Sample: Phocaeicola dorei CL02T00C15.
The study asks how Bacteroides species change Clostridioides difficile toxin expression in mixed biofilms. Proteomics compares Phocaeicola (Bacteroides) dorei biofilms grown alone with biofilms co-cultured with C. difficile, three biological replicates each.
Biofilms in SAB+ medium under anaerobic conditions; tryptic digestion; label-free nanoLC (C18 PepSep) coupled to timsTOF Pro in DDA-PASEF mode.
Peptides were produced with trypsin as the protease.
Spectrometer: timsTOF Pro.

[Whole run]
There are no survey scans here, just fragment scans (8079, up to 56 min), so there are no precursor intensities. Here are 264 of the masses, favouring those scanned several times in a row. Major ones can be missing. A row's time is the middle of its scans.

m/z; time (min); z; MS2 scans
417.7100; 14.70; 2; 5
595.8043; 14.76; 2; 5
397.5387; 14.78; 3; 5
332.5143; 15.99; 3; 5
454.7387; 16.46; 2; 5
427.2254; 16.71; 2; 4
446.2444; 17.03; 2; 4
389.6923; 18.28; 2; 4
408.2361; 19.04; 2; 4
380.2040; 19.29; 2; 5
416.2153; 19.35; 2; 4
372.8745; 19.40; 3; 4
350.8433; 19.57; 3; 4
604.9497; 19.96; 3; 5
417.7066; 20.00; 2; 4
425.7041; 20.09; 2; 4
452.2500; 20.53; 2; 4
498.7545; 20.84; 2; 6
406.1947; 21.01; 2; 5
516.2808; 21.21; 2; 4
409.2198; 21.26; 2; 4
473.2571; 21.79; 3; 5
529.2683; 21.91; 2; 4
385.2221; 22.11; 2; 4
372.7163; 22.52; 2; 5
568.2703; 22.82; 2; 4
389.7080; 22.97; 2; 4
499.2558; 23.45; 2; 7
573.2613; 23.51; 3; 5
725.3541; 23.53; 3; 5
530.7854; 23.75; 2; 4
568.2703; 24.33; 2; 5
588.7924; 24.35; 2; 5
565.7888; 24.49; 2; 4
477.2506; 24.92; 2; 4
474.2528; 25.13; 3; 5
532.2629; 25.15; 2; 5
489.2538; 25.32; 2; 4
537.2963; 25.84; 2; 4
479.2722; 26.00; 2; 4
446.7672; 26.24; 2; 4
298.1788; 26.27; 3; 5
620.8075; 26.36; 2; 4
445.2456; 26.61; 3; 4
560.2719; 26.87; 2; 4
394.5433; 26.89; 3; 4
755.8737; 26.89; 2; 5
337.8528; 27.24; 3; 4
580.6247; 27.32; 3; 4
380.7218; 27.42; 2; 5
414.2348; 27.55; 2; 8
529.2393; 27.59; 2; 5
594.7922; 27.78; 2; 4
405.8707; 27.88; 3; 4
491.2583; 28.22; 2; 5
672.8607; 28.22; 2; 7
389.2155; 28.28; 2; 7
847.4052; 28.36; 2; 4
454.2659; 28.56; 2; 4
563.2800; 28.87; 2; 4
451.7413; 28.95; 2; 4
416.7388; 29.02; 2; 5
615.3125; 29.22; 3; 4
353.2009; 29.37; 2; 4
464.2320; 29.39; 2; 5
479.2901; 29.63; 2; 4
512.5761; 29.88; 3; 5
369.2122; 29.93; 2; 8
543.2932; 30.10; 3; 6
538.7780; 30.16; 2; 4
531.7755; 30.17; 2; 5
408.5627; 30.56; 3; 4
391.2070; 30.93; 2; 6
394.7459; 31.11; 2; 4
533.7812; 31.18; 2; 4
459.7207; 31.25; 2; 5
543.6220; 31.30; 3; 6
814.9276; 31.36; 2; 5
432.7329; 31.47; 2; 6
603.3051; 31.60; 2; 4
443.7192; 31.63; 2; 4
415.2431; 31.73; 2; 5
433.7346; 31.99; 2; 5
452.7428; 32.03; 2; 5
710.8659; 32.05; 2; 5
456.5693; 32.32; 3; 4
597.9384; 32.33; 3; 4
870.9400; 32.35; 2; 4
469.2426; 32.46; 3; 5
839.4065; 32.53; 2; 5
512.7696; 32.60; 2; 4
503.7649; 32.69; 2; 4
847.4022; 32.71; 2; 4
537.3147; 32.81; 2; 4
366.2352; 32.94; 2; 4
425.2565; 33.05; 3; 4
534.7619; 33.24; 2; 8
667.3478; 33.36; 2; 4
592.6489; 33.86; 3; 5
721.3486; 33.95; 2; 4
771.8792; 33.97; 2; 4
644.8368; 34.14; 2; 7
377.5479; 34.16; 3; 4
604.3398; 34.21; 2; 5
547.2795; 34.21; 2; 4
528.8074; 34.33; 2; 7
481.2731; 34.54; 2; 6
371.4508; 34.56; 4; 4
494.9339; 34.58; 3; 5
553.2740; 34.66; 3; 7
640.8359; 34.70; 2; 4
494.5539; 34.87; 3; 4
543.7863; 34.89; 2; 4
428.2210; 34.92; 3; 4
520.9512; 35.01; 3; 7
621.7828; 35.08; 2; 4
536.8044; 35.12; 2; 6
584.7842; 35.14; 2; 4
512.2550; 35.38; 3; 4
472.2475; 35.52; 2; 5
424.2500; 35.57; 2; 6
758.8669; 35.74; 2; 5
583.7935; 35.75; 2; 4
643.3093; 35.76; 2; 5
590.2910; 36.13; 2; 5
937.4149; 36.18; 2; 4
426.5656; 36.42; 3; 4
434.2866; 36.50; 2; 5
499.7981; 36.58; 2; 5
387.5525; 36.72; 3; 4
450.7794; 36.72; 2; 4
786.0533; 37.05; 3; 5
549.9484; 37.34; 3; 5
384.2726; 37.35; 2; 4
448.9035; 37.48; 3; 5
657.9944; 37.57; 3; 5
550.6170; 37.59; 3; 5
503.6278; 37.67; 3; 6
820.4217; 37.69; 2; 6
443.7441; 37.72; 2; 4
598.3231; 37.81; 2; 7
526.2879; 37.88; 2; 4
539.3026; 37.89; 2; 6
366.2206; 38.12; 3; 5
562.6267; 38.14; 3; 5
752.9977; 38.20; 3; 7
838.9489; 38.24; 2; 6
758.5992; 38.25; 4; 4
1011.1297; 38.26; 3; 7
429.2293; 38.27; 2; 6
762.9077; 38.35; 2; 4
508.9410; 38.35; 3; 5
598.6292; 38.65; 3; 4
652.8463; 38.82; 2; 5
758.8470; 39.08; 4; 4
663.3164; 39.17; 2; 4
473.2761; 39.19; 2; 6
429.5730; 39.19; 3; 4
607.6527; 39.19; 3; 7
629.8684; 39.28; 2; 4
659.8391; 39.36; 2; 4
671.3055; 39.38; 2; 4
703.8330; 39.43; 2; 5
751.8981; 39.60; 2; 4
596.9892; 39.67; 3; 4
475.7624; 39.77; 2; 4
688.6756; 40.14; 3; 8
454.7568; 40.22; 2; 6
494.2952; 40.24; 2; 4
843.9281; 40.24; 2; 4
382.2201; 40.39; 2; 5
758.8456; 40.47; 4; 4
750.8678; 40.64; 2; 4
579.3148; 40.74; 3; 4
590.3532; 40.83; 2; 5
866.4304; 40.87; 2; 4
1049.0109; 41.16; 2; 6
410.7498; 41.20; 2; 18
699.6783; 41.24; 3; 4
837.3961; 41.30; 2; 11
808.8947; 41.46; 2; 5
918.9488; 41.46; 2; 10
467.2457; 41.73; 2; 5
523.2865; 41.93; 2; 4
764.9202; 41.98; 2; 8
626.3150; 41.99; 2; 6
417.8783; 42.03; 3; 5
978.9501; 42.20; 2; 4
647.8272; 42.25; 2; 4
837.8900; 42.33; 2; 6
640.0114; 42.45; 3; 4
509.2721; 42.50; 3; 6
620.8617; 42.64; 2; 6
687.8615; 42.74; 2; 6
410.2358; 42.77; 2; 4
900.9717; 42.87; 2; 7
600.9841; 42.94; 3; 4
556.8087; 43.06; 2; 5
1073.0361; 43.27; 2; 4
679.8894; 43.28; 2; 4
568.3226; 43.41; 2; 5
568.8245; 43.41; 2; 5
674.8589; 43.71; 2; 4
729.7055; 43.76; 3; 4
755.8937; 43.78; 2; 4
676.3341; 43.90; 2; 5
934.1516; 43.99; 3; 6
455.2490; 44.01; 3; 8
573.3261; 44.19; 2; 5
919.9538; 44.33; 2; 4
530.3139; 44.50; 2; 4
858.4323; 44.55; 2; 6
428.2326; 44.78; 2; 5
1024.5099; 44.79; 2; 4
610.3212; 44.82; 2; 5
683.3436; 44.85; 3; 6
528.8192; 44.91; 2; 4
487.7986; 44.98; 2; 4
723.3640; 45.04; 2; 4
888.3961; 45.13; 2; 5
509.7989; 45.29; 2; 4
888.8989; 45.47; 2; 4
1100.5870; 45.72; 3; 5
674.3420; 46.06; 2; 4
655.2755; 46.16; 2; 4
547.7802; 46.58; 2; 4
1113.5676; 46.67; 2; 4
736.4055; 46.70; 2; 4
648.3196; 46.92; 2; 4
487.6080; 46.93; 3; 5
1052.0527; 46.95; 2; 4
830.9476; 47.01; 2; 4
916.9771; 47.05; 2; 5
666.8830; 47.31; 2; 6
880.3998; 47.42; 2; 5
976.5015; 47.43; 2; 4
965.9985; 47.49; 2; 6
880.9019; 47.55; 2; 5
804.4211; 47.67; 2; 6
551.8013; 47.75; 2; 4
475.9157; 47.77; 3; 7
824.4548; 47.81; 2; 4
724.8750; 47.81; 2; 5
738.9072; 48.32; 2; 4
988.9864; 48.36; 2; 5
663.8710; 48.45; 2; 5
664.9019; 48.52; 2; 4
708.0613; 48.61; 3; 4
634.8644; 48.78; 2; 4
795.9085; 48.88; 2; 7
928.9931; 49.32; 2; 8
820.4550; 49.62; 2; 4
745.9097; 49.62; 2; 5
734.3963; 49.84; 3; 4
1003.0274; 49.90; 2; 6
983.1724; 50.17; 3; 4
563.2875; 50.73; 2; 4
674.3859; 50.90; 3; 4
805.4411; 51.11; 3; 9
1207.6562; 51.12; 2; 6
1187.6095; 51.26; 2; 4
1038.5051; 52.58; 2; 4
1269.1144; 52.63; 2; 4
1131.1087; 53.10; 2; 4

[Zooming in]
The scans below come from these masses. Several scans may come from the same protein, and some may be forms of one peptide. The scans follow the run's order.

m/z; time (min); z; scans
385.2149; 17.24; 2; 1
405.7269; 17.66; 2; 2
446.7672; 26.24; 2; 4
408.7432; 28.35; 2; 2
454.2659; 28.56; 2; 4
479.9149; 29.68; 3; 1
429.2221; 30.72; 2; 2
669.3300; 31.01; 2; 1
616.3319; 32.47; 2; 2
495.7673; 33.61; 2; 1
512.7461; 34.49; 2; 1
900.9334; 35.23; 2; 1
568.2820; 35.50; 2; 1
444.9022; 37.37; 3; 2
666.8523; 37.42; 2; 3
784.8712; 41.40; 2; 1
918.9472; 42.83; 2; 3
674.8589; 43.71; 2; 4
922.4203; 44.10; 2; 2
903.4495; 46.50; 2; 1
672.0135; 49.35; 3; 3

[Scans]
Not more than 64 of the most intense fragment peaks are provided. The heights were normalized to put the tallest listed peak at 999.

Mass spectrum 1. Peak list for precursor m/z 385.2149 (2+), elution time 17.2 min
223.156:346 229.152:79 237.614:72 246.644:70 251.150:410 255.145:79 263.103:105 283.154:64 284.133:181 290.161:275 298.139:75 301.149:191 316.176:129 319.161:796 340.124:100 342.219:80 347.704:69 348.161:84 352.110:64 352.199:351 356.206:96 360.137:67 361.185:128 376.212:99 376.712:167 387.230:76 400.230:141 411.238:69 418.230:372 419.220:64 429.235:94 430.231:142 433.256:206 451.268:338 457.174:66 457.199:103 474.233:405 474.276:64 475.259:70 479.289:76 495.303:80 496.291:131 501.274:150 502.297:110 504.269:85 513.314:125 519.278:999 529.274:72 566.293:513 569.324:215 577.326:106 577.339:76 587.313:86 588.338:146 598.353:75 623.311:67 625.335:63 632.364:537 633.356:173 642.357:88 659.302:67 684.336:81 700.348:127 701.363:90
Assignment: HITVDGK
Certainty: 99%
Fragment annotation: a2 at 223.156 | b2 at 251.150 | y3-H2O at 301.149 | y3 at 319.161 | b3 at 352.199 | p-H2O++ at 376.212 | y4 at 418.230 | int. ITVD at 429.235 | b4-H2O at 433.256 | b4 at 451.268 | y5-H2O at 501.274 | y5 at 519.278 | b5 at 566.293 | b6 at 623.311 | y6 at 632.364

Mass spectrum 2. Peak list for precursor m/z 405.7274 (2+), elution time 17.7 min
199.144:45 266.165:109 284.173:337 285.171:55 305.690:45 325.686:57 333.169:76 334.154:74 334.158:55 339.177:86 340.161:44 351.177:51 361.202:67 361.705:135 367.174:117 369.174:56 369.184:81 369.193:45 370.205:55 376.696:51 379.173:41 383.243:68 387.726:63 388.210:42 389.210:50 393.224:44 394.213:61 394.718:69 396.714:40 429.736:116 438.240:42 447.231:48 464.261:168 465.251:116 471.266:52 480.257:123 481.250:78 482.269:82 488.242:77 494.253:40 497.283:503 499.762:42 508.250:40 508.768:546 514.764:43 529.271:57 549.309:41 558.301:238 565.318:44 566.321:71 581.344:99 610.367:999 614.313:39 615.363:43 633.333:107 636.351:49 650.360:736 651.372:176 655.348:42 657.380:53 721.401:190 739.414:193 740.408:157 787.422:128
Assignment: AEINVHK
Certainty: 99%
Fragment annotation: y2-H2O at 266.165 | y2 at 284.173 | y5++ at 305.690 | int. NVH at 351.177 | y6-H2O++ at 361.202 | y6++ at 370.205 | y3 at 383.243 | p-H2O++ at 396.714 | int. INVH at 464.261 | y4-NH3 at 480.257 | y4 at 497.283 | y5 at 610.367 | y6-H2O at 721.401 | y6 at 739.414

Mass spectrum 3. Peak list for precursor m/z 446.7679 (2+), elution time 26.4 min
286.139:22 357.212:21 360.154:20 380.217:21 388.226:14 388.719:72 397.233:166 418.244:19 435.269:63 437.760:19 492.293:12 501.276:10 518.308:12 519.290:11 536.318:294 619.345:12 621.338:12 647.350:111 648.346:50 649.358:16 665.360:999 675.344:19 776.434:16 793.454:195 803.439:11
Assignment: VKEYVVR
Certainty: 70%
Fragment annotation: b3 at 357.212 | y6-H2O++ at 388.226 | y6-NH3++ at 388.719 | y6++ at 397.233 | p-H2O++ at 437.760 | y4-H2O at 518.308 | y4-NH3 at 519.290 | y4 at 536.318 | b5 at 619.345 | y5-H2O at 647.350 | y5 at 665.360 | y6-NH3 at 776.434 | y6 at 793.454

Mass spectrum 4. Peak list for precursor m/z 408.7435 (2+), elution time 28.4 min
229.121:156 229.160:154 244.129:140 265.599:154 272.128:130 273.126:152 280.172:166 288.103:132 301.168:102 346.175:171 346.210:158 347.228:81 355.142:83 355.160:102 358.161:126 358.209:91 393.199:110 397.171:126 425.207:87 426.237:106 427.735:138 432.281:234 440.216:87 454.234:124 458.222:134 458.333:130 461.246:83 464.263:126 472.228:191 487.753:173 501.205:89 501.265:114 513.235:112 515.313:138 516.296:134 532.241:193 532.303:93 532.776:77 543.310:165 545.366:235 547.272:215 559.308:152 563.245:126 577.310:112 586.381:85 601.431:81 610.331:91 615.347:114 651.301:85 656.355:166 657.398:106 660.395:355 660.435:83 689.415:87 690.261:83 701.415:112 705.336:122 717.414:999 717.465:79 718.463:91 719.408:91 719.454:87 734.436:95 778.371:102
Assignment: VGDISVVK
Certainty: 65%
Fragment annotation: a3 at 244.129 | b3 at 272.128 | y4 at 432.281 | b5-H2O at 454.234 | y5 at 545.366 | y6 at 660.395 | y7 at 717.414

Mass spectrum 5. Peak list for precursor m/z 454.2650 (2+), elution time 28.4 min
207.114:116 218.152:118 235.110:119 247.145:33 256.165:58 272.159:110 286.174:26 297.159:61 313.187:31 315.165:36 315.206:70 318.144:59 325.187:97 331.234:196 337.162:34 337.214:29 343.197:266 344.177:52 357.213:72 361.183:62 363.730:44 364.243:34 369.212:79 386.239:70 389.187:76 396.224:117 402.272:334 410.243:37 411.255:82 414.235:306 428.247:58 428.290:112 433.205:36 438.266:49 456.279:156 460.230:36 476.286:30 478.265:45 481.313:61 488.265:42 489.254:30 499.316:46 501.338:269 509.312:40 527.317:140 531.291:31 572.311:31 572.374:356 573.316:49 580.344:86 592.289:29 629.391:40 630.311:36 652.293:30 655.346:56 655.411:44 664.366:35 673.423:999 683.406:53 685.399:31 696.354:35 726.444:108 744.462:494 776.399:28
Assignment: unassigned

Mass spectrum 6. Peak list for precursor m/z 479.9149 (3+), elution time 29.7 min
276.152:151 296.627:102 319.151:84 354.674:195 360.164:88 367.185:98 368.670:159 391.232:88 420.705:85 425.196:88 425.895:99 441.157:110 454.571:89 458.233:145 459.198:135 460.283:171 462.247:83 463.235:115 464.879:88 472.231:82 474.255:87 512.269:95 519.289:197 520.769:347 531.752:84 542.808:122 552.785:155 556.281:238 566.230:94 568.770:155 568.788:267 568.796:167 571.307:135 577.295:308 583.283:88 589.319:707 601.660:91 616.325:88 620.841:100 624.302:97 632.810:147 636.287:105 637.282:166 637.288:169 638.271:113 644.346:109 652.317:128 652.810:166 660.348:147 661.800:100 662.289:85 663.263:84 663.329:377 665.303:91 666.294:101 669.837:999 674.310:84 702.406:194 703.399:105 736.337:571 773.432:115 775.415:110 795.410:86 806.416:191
Assignment: VGQHNEAIEALEK
Certainty: 99%
Fragment annotation: y2 at 276.152 | b7-NH3++ at 360.164 | b7++ at 368.670 | y4 at 460.283 | y10-NH3++ at 568.788 | y5-H2O at 571.307 | y10++ at 577.295 | y5 at 589.319 | y11-NH3++ at 632.810 | b6 at 665.303 | y12++ at 669.837 | y6 at 702.406 | b7 at 736.337 | y7 at 773.432

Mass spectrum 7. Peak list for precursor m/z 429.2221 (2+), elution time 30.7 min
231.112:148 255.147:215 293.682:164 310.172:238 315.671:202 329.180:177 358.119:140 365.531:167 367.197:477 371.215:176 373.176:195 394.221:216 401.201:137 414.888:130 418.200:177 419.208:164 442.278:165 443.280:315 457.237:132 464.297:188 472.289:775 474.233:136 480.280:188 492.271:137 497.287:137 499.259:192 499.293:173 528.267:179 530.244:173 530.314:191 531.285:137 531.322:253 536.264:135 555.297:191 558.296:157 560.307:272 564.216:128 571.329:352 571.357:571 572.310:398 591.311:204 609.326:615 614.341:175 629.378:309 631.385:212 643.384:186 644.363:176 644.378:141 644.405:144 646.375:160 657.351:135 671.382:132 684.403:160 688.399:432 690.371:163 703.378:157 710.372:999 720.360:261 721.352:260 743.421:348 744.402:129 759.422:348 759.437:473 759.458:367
Assignment: FTELGYK
Certainty: 90%
Fragment annotation: b2-H2O at 231.112 | y2 at 310.172 | y3 at 367.197 | y4 at 480.280 | y5-H2O at 591.311 | y5 at 609.326 | y6 at 710.372

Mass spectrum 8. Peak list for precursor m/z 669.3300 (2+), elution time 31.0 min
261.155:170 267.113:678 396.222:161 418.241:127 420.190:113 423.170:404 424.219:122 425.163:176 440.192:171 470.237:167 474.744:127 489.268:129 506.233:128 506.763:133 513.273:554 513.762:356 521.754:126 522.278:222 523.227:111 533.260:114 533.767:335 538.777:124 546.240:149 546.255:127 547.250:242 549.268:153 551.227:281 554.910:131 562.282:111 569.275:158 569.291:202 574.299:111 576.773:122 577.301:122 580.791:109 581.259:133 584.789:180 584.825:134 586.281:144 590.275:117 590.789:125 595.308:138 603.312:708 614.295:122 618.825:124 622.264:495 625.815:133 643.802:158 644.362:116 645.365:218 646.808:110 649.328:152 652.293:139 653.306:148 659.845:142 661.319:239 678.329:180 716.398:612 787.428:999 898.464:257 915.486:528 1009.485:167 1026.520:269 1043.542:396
Assignment: MYQQAINDINK
Certainty: 99%
Fragment annotation: y2 at 261.155 | a2 at 267.113 | int. YQQ at 420.190 | b3 at 423.170 | y4 at 489.268 | y9-H2O++ at 513.273 | y9-NH3++ at 513.762 | y9++ at 522.278 | b4 at 551.227 | y5-NH3 at 586.281 | y5 at 603.312 | b5 at 622.264 | y6 at 716.398 | y7 at 787.428 | y8-NH3 at 898.464 | y8 at 915.486 | y9-NH3 at 1026.520 | y9 at 1043.542

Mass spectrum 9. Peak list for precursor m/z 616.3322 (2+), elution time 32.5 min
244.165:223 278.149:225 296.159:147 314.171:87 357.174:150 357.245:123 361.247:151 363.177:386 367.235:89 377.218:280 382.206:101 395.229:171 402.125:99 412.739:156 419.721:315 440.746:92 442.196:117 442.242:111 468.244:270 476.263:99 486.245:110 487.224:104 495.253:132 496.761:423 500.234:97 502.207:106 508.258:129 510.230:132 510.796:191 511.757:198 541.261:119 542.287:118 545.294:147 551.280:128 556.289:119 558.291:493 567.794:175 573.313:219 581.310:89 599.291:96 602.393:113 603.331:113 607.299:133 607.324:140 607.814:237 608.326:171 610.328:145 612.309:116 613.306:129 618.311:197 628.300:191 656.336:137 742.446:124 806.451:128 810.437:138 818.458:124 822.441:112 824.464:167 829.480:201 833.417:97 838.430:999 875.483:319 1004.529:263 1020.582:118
Assignment: LNEGDTQLTLK
Certainty: 90%
Fragment annotation: b3 at 357.174 | y3 at 361.247 | y10-NH3++ at 551.280 | y5 at 602.393 | p-H2O++ at 607.324 | p-NH3++ at 607.814 | y7 at 818.458 | y8 at 875.483 | y9 at 1004.529

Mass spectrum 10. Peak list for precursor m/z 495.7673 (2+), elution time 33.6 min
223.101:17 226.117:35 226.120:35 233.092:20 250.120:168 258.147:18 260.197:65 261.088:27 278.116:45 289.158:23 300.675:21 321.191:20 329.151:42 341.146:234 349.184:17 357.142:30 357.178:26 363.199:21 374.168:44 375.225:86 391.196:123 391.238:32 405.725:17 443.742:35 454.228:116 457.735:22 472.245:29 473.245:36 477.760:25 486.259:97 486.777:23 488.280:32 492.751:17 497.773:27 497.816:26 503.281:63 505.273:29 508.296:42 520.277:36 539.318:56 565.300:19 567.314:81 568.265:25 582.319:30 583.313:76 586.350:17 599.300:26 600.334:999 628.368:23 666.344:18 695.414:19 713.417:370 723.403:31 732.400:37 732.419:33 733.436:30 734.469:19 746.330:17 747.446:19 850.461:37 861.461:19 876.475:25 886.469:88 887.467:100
Assignment: NYLPQDLK
Certainty: 99%
Fragment annotation: int. PQ at 226.117 | a2 at 250.120 | y2 at 260.197 | b2-NH3 at 261.088 | b2 at 278.116 | y5++ at 300.675 | int. PQD at 341.146 | int. QDL at 357.178 | a3 at 363.199 | b3-NH3 at 374.168 | y3 at 375.225 | b3 at 391.196 | int. LPQD at 454.228 | y4-NH3 at 486.259 | y4 at 503.281 | y5-H2O at 582.319 | y5-NH3 at 583.313 | y5 at 600.334 | y6-H2O at 695.414 | y6 at 713.417 | y7 at 876.475

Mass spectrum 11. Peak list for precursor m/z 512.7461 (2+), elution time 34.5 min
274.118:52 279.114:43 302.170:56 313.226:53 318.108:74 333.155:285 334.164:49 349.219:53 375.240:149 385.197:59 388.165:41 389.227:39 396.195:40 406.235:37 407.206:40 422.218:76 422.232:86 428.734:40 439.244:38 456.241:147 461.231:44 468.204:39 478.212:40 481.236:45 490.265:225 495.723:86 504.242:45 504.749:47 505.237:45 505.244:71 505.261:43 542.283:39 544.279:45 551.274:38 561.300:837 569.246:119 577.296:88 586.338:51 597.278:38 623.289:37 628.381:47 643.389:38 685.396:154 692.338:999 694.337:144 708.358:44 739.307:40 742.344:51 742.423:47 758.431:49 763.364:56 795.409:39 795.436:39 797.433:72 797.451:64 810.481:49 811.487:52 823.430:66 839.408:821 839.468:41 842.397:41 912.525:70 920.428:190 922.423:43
Assignment: NAFMADVTR
Certainty: 99%
Fragment annotation: int. FM at 279.114 | b3 at 333.155 | y3 at 375.240 | y4 at 490.265 | p-NH3++ at 504.242 | y5-NH3 at 544.279 | y5 at 561.300 | y6 at 692.338 | y7 at 839.408

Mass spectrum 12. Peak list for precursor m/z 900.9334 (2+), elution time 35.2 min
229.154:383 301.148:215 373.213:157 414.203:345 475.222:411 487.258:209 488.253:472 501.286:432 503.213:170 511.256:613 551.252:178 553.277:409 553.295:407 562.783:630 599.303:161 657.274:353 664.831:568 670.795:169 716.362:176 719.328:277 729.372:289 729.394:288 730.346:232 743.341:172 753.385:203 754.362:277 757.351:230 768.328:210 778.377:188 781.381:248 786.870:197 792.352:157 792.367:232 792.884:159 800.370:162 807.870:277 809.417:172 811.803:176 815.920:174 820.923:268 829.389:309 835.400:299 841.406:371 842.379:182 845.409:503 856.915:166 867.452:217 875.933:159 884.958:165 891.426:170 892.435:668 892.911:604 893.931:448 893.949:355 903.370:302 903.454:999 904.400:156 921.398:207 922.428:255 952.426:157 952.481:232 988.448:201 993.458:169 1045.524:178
Assignment: VNEANEVTVESQPAWK
Certainty: 90%
Fragment annotation: b4 at 414.203 | y4 at 501.286 | b6 at 657.274 | y6 at 716.362 | y7 at 845.409 | p-NH3++ at 892.435 | y9 at 1045.524

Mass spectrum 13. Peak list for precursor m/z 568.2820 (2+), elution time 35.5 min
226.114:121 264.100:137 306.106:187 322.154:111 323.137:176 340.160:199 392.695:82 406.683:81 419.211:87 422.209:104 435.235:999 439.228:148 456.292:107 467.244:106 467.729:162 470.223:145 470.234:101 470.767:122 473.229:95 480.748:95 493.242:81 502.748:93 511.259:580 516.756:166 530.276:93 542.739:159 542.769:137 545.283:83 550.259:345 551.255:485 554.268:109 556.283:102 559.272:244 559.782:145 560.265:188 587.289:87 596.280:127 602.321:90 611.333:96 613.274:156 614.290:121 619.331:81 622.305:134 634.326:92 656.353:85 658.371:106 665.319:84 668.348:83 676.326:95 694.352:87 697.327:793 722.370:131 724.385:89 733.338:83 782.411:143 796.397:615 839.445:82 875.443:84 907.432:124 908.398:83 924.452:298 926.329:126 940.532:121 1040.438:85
Assignment: NPQVFDPYR
Certainty: 99%
Fragment annotation: b3-H2O at 322.154 | b3-NH3 at 323.137 | b3 at 340.160 | y3 at 435.235 | b4 at 439.228 | y8-NH3++ at 502.748 | y8++ at 511.259 | y4 at 550.259 | p-H2O++ at 559.272 | y5 at 697.327 | y6 at 796.397 | y7-NH3 at 907.432 | y7 at 924.452

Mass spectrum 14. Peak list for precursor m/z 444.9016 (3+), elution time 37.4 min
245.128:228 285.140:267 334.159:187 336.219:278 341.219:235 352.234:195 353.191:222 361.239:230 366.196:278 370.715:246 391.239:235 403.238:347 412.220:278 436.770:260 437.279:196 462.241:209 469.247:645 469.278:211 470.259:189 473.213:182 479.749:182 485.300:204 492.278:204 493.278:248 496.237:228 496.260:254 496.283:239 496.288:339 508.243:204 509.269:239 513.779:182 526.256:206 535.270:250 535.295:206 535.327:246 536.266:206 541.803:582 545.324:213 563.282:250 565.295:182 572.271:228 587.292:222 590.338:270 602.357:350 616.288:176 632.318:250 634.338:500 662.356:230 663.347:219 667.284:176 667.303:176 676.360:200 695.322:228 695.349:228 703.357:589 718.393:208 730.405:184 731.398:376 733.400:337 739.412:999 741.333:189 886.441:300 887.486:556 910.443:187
Assignment: YSPVFHVDQIK
Certainty: 90%
Fragment annotation: y8++ at 493.278 | y9++ at 541.803 | y5 at 602.357 | y6 at 739.412

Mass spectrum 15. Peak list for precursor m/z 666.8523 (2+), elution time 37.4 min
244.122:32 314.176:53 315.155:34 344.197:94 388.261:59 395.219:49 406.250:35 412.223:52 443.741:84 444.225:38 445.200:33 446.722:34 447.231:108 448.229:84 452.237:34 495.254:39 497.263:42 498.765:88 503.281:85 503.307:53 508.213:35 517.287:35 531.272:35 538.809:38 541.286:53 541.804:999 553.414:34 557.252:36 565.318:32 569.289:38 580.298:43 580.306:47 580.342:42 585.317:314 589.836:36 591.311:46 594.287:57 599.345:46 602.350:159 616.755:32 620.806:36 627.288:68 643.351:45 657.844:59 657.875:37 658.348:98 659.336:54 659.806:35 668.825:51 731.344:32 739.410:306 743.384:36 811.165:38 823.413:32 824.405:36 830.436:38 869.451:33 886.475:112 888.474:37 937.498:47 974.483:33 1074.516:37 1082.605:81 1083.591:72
The same neutral mass as scan 14, at another charge and at about the same time. Shared peaks include scan 14's y5, y6 and y9++.
Assignment: YSPVFHVDQIK
Certainty: 99%
Fragment annotation: int. PVF at 344.197 | y3 at 388.261 | y7++ at 443.741 | b4 at 447.231 | y4 at 503.281 | y9++ at 541.804 | y10++ at 585.317 | b5 at 594.287 | y5 at 602.350 | p-H2O++ at 657.844 | p-NH3++ at 658.348 | b6 at 731.344 | y6 at 739.410 | y7-NH3 at 869.451 | y7 at 886.475 | y9 at 1082.605

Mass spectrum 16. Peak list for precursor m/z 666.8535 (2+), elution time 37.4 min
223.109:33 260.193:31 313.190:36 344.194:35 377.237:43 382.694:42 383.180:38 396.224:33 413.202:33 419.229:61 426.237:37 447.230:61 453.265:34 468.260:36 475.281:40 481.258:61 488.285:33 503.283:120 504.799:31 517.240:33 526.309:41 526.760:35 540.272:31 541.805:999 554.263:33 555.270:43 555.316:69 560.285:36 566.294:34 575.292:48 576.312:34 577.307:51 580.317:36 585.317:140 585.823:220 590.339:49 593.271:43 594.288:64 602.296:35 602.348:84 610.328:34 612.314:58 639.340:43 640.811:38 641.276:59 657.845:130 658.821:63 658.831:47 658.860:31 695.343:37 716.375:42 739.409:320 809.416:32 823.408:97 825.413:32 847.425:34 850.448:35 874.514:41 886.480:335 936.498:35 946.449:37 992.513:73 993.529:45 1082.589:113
Same precursor as scan 15 and at about the same time. Shared peaks include scan 15's b5, y4, y5, y6, y7, y9, y9++ and y10++.
Assignment: YSPVFHVDQIK
Certainty: 99%
Fragment annotation: a2 at 223.109 | y2 at 260.193 | int. PVF at 344.194 | a4 at 419.229 | b4 at 447.230 | int. PVFH at 481.258 | y4 at 503.283 | y9++ at 541.805 | a5 at 566.294 | y10-H2O++ at 576.312 | y10++ at 585.317 | b5 at 594.288 | y5 at 602.348 | p-H2O++ at 657.845 | y6 at 739.409 | y7 at 886.480 | y9 at 1082.589

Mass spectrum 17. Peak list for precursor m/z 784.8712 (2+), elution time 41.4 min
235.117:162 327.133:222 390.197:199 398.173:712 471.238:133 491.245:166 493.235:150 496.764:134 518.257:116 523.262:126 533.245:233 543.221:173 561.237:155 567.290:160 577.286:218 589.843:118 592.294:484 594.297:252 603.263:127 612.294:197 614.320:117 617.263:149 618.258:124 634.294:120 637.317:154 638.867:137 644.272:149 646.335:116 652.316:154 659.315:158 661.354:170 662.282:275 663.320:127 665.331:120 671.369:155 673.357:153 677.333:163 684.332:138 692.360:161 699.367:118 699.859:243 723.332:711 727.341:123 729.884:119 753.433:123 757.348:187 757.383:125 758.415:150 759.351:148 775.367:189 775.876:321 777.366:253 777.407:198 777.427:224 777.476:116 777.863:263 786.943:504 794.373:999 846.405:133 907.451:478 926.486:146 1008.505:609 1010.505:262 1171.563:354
Assignment: AYYYTLAMTTNEK
Certainty: 99%
Fragment annotation: int. YY at 327.133 | y3 at 390.197 | b3 at 398.173 | y4 at 491.245 | b4-H2O at 543.221 | b4 at 561.237 | y10-H2O++ at 577.286 | y5 at 592.294 | b5-H2O at 644.272 | y11-NH3++ at 659.315 | b5 at 662.282 | y6 at 723.332 | b6-H2O at 757.348 | b6 at 775.367 | y7 at 794.373 | b7 at 846.405 | y8 at 907.451 | y9 at 1008.505 | y10 at 1171.563

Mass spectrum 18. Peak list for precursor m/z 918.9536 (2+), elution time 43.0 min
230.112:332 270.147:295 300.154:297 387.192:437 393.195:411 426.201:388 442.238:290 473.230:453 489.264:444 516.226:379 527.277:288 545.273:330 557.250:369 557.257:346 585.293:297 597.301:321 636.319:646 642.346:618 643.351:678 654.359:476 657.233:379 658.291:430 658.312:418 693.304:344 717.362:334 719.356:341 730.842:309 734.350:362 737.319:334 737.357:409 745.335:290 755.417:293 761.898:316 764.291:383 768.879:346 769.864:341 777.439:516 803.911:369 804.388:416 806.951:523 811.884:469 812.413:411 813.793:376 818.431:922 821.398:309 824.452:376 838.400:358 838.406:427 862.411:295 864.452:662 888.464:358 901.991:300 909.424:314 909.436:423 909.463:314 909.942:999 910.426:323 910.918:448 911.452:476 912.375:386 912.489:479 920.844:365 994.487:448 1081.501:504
Assignment: IDAVSGVIDQTTGSVSMR picked at isotope +1
Certainty: 65%
Fragment annotation: b3 at 300.154 | y3 at 393.195 | y6 at 636.319 | b7 at 642.346 | b7 M+1 at 643.351 | y14++ at 719.356 | y7 at 737.357 | b8 at 755.417 | y15++ at 768.879 | y8-NH3 at 821.398 | y8 at 838.406 | p-H2O++ at 909.463 | p-NH3++ at 909.942 | y10 at 1081.501

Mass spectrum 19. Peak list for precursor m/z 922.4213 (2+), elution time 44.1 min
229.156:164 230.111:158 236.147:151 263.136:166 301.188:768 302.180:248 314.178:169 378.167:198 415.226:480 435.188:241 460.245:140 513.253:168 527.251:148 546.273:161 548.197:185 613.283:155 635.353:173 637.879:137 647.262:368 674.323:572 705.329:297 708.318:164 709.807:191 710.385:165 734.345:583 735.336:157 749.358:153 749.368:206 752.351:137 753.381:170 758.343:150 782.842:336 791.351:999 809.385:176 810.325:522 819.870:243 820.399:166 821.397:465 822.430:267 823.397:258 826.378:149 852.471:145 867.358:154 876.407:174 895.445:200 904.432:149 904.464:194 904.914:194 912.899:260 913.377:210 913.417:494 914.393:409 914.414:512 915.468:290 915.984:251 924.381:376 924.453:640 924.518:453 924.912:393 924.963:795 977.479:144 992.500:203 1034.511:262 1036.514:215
Assignment: YVDGPDYGGVFQMNPGK
Certainty: 99%
Fragment annotation: b2 at 263.136 | y3 at 301.188 | b3 at 378.167 | y4 at 415.226 | b4 at 435.188 | y5 at 546.273 | b6 at 647.262 | y6 at 674.323 | y13++ at 705.329 | y15-NH3++ at 782.842 | y15++ at 791.351 | b7 at 810.325 | y7 at 821.397 | b8 at 867.358 | p-H2O++ at 913.417 | b9 at 924.381 | y9 at 977.479 | y10 at 1034.511

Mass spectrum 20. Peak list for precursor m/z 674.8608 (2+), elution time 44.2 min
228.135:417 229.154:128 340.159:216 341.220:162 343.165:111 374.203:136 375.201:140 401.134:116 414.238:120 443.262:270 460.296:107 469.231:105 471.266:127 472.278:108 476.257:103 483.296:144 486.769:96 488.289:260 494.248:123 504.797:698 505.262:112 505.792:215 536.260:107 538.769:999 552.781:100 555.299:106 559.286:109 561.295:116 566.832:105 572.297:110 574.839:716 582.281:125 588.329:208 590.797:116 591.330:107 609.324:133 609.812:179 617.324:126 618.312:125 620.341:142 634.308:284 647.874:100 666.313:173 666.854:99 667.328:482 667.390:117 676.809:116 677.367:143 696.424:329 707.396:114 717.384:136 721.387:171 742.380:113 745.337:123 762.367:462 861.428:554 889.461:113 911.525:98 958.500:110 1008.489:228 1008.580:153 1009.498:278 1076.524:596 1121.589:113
Assignment: LNLFVQEVGSDK
Certainty: 99%
Fragment annotation: b2 at 228.135 | b3 at 341.220 | int. NLF at 375.201 | a4 at 460.296 | b4-NH3 at 471.266 | b4 at 488.289 | y5 at 505.262 | y10-NH3++ at 552.781 | y10++ at 561.295 | y11-NH3++ at 609.812 | y11++ at 618.312 | y6 at 634.308 | y7-NH3 at 745.337 | y7 at 762.367 | y8 at 861.428 | y9 at 1008.489 | y9 M+1 at 1009.498 | y10 at 1121.589

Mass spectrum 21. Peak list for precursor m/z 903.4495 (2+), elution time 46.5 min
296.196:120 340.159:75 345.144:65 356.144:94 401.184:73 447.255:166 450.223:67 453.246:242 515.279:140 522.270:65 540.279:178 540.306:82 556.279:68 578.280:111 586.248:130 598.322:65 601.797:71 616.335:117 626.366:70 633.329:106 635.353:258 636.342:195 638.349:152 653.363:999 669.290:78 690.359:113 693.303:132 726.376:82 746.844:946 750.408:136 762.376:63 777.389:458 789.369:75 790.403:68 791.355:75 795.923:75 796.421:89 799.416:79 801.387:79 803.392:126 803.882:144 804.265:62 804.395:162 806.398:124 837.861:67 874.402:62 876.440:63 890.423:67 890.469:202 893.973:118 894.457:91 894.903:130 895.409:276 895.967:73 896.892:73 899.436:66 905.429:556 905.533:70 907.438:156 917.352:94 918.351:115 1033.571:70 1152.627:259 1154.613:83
Assignment: ISLPEEMVTIDQTSDK
Certainty: 99%
Fragment annotation: b3-H2O at 296.196 | int. DQT at 345.144 | y4 at 450.223 | b5 at 540.306 | y5 at 578.280 | y6 at 693.303 | y13++ at 746.844 | y7-NH3 at 789.369 | y14++ at 803.392 | y7 at 806.398 | y8-NH3 at 890.423 | p-H2O++ at 894.457 | y8 at 907.438

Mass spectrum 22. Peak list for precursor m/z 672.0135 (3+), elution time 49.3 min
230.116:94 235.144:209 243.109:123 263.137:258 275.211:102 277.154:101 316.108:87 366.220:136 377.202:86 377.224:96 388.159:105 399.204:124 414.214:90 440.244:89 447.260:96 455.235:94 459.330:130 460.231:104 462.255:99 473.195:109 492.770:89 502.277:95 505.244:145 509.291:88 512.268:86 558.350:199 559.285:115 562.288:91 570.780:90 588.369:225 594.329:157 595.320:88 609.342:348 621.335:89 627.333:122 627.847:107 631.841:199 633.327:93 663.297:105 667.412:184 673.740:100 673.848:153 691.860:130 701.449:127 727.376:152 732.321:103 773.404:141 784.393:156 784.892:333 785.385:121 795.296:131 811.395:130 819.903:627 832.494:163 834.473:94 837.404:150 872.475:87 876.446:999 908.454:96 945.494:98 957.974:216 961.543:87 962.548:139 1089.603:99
Assignment: VYLADAEYQEMIEAIKK
Certainty: 99%
Fragment annotation: a2 at 235.144 | b2 at 263.137 | y2 at 275.211 | b4 at 447.260 | y4 at 459.330 | b5 at 562.288 | y5 at 588.369 | b6 at 633.327 | y6 at 701.449 | y13++ at 784.393 | y14-NH3++ at 811.395 | y14++ at 819.903 | y7 at 832.494 | y15++ at 876.446 | y16++ at 957.974 | y8 at 961.543 | y9 at 1089.603

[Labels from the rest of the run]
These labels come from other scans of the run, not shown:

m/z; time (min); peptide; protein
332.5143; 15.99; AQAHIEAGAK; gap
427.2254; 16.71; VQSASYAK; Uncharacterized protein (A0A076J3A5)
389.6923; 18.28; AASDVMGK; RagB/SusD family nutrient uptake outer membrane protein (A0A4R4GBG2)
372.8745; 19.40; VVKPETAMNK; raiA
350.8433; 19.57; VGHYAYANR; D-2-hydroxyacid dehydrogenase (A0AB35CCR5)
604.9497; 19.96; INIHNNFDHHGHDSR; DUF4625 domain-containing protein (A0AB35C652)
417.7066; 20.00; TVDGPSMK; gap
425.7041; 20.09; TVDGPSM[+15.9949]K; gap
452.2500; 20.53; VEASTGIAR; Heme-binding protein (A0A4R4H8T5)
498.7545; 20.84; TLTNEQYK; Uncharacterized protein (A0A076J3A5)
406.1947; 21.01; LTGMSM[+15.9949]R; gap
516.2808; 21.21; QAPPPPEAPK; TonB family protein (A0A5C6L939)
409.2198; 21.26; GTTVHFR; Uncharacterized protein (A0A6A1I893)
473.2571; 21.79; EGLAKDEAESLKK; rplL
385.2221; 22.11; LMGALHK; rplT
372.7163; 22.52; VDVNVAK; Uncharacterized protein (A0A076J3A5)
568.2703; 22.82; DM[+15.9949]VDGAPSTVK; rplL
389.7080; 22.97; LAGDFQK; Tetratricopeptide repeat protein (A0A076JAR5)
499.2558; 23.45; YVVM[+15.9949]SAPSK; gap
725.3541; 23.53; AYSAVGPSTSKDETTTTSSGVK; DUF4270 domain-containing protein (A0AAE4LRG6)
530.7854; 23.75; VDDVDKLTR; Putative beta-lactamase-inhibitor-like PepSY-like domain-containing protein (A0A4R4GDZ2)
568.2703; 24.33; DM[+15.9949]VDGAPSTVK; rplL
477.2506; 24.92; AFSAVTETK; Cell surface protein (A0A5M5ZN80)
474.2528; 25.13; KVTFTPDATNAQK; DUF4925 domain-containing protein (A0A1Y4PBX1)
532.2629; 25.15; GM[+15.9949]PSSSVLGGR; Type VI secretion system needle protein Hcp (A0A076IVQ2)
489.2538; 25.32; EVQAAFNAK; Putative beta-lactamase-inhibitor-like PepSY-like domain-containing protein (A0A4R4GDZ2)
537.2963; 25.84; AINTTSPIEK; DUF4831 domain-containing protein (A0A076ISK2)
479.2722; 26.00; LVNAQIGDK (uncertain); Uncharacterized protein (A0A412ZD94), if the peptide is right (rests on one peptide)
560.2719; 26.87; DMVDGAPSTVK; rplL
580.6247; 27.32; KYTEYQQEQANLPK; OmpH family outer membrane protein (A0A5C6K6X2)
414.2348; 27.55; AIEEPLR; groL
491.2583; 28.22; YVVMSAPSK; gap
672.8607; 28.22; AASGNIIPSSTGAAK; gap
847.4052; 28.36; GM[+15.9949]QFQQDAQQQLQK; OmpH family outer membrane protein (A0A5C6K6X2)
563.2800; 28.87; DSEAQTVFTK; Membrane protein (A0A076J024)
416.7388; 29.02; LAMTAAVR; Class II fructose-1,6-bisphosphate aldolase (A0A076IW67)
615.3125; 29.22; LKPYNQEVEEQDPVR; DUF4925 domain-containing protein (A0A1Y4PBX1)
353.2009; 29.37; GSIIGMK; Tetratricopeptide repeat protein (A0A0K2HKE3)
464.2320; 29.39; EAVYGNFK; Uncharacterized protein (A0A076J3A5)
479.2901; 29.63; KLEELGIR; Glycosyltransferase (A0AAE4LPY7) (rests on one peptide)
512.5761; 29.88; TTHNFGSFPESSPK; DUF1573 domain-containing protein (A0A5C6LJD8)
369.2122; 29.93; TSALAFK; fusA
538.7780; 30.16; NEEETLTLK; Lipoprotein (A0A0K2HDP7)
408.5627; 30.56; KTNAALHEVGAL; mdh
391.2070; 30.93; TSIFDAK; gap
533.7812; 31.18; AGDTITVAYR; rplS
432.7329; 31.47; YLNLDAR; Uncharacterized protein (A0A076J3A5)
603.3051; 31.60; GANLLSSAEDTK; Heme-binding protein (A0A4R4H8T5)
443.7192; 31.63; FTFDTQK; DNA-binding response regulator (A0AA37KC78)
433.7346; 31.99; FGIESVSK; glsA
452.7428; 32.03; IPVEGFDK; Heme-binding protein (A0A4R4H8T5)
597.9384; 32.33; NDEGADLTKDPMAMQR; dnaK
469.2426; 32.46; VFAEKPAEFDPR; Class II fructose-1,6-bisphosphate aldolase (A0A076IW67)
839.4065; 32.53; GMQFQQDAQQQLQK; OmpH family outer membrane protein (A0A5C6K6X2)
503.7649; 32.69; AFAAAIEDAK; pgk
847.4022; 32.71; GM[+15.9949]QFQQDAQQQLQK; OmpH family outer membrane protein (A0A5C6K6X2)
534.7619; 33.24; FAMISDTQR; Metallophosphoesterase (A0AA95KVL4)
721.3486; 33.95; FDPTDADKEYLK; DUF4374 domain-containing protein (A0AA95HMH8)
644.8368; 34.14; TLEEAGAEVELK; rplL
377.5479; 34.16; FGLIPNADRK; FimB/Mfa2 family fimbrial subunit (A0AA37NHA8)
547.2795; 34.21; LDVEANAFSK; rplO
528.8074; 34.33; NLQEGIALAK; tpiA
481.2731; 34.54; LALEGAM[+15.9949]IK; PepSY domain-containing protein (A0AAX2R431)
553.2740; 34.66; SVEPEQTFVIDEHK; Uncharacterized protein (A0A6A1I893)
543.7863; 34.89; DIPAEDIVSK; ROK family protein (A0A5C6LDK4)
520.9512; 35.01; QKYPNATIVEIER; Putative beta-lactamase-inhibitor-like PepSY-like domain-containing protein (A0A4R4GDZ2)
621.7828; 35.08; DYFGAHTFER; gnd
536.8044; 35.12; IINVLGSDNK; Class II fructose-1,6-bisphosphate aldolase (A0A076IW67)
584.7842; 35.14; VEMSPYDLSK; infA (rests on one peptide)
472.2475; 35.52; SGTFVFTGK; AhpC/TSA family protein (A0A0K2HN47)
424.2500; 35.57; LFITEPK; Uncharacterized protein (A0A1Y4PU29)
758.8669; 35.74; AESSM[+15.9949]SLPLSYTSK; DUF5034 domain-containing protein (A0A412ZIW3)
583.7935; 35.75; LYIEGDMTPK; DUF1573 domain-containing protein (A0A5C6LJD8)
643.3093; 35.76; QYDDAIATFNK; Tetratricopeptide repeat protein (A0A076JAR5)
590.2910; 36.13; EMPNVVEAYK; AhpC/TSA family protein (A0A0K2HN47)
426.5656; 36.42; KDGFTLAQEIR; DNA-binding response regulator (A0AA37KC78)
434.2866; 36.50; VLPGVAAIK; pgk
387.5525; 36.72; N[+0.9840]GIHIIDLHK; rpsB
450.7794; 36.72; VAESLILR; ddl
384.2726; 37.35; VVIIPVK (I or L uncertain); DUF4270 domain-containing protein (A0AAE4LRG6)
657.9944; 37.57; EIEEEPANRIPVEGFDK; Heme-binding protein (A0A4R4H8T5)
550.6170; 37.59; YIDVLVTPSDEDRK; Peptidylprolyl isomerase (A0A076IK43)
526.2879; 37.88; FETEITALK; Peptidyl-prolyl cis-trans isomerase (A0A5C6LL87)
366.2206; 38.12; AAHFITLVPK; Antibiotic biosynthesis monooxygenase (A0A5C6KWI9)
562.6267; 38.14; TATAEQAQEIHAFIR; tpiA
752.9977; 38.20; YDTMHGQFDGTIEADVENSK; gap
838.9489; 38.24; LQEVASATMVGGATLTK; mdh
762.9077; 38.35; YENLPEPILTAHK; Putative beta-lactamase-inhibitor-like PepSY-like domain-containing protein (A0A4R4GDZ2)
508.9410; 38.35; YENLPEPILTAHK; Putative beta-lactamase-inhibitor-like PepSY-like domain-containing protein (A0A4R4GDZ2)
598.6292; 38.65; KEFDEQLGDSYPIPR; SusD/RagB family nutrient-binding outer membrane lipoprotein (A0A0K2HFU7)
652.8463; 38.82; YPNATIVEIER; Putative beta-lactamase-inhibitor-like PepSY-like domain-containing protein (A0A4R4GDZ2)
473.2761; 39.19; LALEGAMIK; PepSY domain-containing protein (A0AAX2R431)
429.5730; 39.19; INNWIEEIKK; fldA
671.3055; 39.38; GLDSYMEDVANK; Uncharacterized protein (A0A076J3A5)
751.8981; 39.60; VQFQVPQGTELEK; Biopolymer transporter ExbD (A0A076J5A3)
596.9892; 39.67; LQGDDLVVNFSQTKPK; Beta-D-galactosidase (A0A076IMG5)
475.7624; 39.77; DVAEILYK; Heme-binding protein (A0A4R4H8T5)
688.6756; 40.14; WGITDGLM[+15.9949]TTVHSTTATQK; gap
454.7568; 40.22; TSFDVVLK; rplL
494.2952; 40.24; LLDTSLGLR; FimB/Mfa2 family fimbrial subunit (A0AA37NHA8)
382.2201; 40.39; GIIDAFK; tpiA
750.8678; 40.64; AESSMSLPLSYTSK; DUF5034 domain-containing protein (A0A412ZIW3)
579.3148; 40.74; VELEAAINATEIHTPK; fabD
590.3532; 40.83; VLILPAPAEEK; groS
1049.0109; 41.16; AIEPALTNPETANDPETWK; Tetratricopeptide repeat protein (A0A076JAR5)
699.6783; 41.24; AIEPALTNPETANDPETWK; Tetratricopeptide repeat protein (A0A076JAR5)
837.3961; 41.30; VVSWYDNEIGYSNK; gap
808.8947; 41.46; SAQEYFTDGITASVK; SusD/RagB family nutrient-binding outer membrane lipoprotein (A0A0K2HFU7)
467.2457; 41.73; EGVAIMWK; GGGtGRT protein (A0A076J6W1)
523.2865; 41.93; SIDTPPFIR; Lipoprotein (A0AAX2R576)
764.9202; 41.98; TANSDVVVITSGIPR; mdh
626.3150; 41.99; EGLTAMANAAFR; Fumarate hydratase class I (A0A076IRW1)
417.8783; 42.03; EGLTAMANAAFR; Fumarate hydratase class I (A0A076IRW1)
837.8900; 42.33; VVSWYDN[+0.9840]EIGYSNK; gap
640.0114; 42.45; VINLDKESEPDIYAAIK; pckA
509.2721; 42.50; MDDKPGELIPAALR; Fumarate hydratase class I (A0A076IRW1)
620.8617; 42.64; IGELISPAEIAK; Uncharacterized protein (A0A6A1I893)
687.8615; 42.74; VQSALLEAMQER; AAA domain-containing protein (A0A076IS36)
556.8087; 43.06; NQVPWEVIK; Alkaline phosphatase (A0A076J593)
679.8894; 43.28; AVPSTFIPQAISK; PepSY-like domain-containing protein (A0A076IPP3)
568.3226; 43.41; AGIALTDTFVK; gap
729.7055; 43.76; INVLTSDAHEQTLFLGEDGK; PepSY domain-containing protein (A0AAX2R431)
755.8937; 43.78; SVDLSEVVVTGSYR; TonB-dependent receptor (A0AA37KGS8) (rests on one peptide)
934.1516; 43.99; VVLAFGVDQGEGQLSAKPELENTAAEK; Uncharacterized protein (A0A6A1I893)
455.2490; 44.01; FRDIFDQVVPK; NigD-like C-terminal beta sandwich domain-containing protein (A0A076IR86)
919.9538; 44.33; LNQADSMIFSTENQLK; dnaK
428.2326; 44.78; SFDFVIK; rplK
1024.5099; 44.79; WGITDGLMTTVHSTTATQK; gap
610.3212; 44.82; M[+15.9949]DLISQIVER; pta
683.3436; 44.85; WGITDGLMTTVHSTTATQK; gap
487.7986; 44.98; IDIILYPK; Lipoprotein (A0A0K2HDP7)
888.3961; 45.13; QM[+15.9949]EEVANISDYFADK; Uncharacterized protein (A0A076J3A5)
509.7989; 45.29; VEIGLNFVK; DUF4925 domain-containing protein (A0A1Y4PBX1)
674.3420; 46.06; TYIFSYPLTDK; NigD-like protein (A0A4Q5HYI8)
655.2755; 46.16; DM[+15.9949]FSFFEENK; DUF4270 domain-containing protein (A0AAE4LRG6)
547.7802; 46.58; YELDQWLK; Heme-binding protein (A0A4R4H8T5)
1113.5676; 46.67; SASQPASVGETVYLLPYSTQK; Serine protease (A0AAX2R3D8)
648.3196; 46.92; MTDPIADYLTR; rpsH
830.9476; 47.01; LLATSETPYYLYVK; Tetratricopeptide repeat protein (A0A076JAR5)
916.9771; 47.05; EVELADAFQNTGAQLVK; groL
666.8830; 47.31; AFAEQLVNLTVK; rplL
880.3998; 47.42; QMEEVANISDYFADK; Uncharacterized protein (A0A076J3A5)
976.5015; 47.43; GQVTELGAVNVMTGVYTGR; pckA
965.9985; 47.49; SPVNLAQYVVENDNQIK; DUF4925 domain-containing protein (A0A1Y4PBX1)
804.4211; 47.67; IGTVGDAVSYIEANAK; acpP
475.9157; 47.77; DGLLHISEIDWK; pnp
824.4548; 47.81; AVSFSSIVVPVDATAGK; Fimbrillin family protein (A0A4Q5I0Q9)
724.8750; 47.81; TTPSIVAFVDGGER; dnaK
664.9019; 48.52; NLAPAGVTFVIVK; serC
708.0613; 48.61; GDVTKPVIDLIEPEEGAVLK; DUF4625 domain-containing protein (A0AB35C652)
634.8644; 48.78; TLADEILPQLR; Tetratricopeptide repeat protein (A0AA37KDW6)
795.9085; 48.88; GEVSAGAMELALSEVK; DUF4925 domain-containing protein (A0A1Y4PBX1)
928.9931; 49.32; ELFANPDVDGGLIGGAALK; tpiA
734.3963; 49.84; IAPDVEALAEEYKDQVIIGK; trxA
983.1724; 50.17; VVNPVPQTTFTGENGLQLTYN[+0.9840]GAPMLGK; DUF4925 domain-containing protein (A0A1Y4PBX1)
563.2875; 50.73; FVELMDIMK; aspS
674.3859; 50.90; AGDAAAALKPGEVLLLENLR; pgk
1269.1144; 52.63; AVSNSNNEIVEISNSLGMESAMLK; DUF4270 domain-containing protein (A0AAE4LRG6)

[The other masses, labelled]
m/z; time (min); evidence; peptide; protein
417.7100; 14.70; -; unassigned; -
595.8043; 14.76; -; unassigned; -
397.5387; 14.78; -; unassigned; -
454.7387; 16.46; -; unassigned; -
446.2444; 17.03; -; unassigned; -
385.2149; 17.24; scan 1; HITVDGK; rpsD
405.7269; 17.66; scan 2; AEINVHK; DUF6242 domain-containing protein (A0A4Q5HVW2)
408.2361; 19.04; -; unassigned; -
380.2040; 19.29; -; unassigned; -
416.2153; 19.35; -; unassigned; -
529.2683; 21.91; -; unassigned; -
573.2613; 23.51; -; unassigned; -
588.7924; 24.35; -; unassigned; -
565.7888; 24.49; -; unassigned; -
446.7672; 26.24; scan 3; VKEYVVR (uncertain); -
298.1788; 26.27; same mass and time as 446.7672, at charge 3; VKEYVVR (uncertain); -
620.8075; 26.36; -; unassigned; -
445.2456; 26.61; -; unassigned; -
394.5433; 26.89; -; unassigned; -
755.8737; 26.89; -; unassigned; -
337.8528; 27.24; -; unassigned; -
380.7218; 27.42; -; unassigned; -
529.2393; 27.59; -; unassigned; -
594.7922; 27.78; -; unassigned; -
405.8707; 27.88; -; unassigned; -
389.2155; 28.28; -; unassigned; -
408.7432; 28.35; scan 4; VGDISVVK (uncertain); alpha-L-fucosidase (A0A858XQ76), if the peptide is right
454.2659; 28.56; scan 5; unassigned; -
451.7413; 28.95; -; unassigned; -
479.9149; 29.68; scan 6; VGQHNEAIEALEK; Serine protease (A0AAX2R3D8)
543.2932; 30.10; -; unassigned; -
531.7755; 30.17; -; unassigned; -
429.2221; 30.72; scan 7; FTELGYK; S9 family peptidase (A0A4R4GAJ1)
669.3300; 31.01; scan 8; MYQQAINDINK; Serine protease (A0AAX2R3D8)
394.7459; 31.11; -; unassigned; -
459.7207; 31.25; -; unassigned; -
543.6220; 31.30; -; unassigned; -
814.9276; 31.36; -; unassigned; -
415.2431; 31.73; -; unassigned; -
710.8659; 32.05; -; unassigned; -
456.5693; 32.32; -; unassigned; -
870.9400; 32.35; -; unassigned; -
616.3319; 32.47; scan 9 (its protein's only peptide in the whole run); LNEGDTQLTLK; Nitronate monooxygenase (A0A5C6LJG6) (rests on one peptide)
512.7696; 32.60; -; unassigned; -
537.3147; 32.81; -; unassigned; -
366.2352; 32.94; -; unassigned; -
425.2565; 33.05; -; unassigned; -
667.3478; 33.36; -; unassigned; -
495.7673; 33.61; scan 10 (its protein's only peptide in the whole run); NYLPQDLK; Uncharacterized protein (A0A076J4A7) (rests on one peptide)
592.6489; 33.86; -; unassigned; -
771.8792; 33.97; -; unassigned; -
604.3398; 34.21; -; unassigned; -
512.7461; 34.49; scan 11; NAFMADVTR; HIT domain-containing protein (A0A076INP5)
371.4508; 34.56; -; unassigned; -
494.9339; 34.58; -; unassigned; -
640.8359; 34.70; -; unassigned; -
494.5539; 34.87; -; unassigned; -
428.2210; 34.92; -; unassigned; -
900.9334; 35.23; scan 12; VNEANEVTVESQPAWK; Uncharacterized protein (A0A5C6L8L7)
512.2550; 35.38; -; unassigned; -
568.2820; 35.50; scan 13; NPQVFDPYR; S9 family peptidase (A0A4R4GAJ1)
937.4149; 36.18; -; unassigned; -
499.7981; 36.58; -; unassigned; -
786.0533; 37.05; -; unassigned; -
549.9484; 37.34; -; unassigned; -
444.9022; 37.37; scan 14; YSPVFHVDQIK; S9 family peptidase (A0A4R4GAJ1)
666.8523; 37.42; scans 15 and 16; YSPVFHVDQIK; S9 family peptidase (A0A4R4GAJ1)
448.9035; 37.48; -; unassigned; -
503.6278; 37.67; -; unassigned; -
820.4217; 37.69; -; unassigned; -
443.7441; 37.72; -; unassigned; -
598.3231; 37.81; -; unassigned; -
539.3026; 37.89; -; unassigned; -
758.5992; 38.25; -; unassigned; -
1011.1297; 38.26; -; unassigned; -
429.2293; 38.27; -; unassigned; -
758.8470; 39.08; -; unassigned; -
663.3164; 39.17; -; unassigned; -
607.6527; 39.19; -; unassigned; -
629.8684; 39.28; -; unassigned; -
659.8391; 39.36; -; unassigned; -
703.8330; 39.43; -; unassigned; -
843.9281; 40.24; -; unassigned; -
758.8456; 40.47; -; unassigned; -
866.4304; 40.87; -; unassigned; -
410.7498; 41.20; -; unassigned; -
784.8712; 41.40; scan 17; AYYYTLAMTTNEK; Serine protease (A0AAX2R3D8)
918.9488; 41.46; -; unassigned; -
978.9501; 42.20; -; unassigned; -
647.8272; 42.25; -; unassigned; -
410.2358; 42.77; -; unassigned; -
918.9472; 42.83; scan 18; IDAVSGVIDQTTGSVSMR picked at isotope +1 (uncertain); Efflux RND transporter periplasmic adaptor subunit (A0A858XQL2), if the peptide is right
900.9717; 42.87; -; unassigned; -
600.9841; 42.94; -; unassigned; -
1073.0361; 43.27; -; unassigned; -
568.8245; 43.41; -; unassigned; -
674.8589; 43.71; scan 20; LNLFVQEVGSDK; S9 family peptidase (A0A4R4GAJ1)
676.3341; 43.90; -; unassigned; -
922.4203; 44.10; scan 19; YVDGPDYGGVFQMNPGK; HIT domain-containing protein (A0A076INP5)
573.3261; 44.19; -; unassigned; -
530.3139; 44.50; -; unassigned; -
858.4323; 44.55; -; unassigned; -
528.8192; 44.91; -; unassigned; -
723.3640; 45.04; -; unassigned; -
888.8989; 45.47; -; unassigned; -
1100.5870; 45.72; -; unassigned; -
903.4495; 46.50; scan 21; ISLPEEMVTIDQTSDK; Uncharacterized protein (A0A5C6L8L7)
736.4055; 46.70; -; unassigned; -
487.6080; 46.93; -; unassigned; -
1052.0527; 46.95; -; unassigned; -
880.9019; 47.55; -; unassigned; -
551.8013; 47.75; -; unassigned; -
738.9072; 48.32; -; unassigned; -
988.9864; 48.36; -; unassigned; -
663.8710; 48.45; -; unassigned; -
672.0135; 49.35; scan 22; VYLADAEYQEMIEAIKK; HIT domain-containing protein (A0A076INP5)
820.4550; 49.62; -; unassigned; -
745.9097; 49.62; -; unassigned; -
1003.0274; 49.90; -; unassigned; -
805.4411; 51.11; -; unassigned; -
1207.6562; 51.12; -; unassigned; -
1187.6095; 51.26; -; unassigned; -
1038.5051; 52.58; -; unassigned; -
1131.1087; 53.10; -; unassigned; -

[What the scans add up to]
- Scans 6, 8 and 17: 3 peptides of Serine protease (E1J06_08640, A0AAX2R3D8). These scans cover residues 152-164, 470-480 and 502-514 of its 566 residues.
- Scans 7, 13, 14, 15, 16 and 20: 4 peptides of S9 family peptidase (E1I98_13925, A0A4R4GAJ1). These scans cover residues 60-71, 150-158, 449-455 and 553-563 of its 631 residues.
- Scans 11, 19 and 22: 3 peptides of HIT domain-containing protein (CE91St7_41220, A0A076INP5). These scans cover residues 64-72 and 106-139 of its 141 residues.
- Scans 12 and 21: 2 peptides of Uncharacterized protein (FSA04_08580, A0A5C6L8L7). These scans cover residues 124-139 and 201-216 of its 262 residues.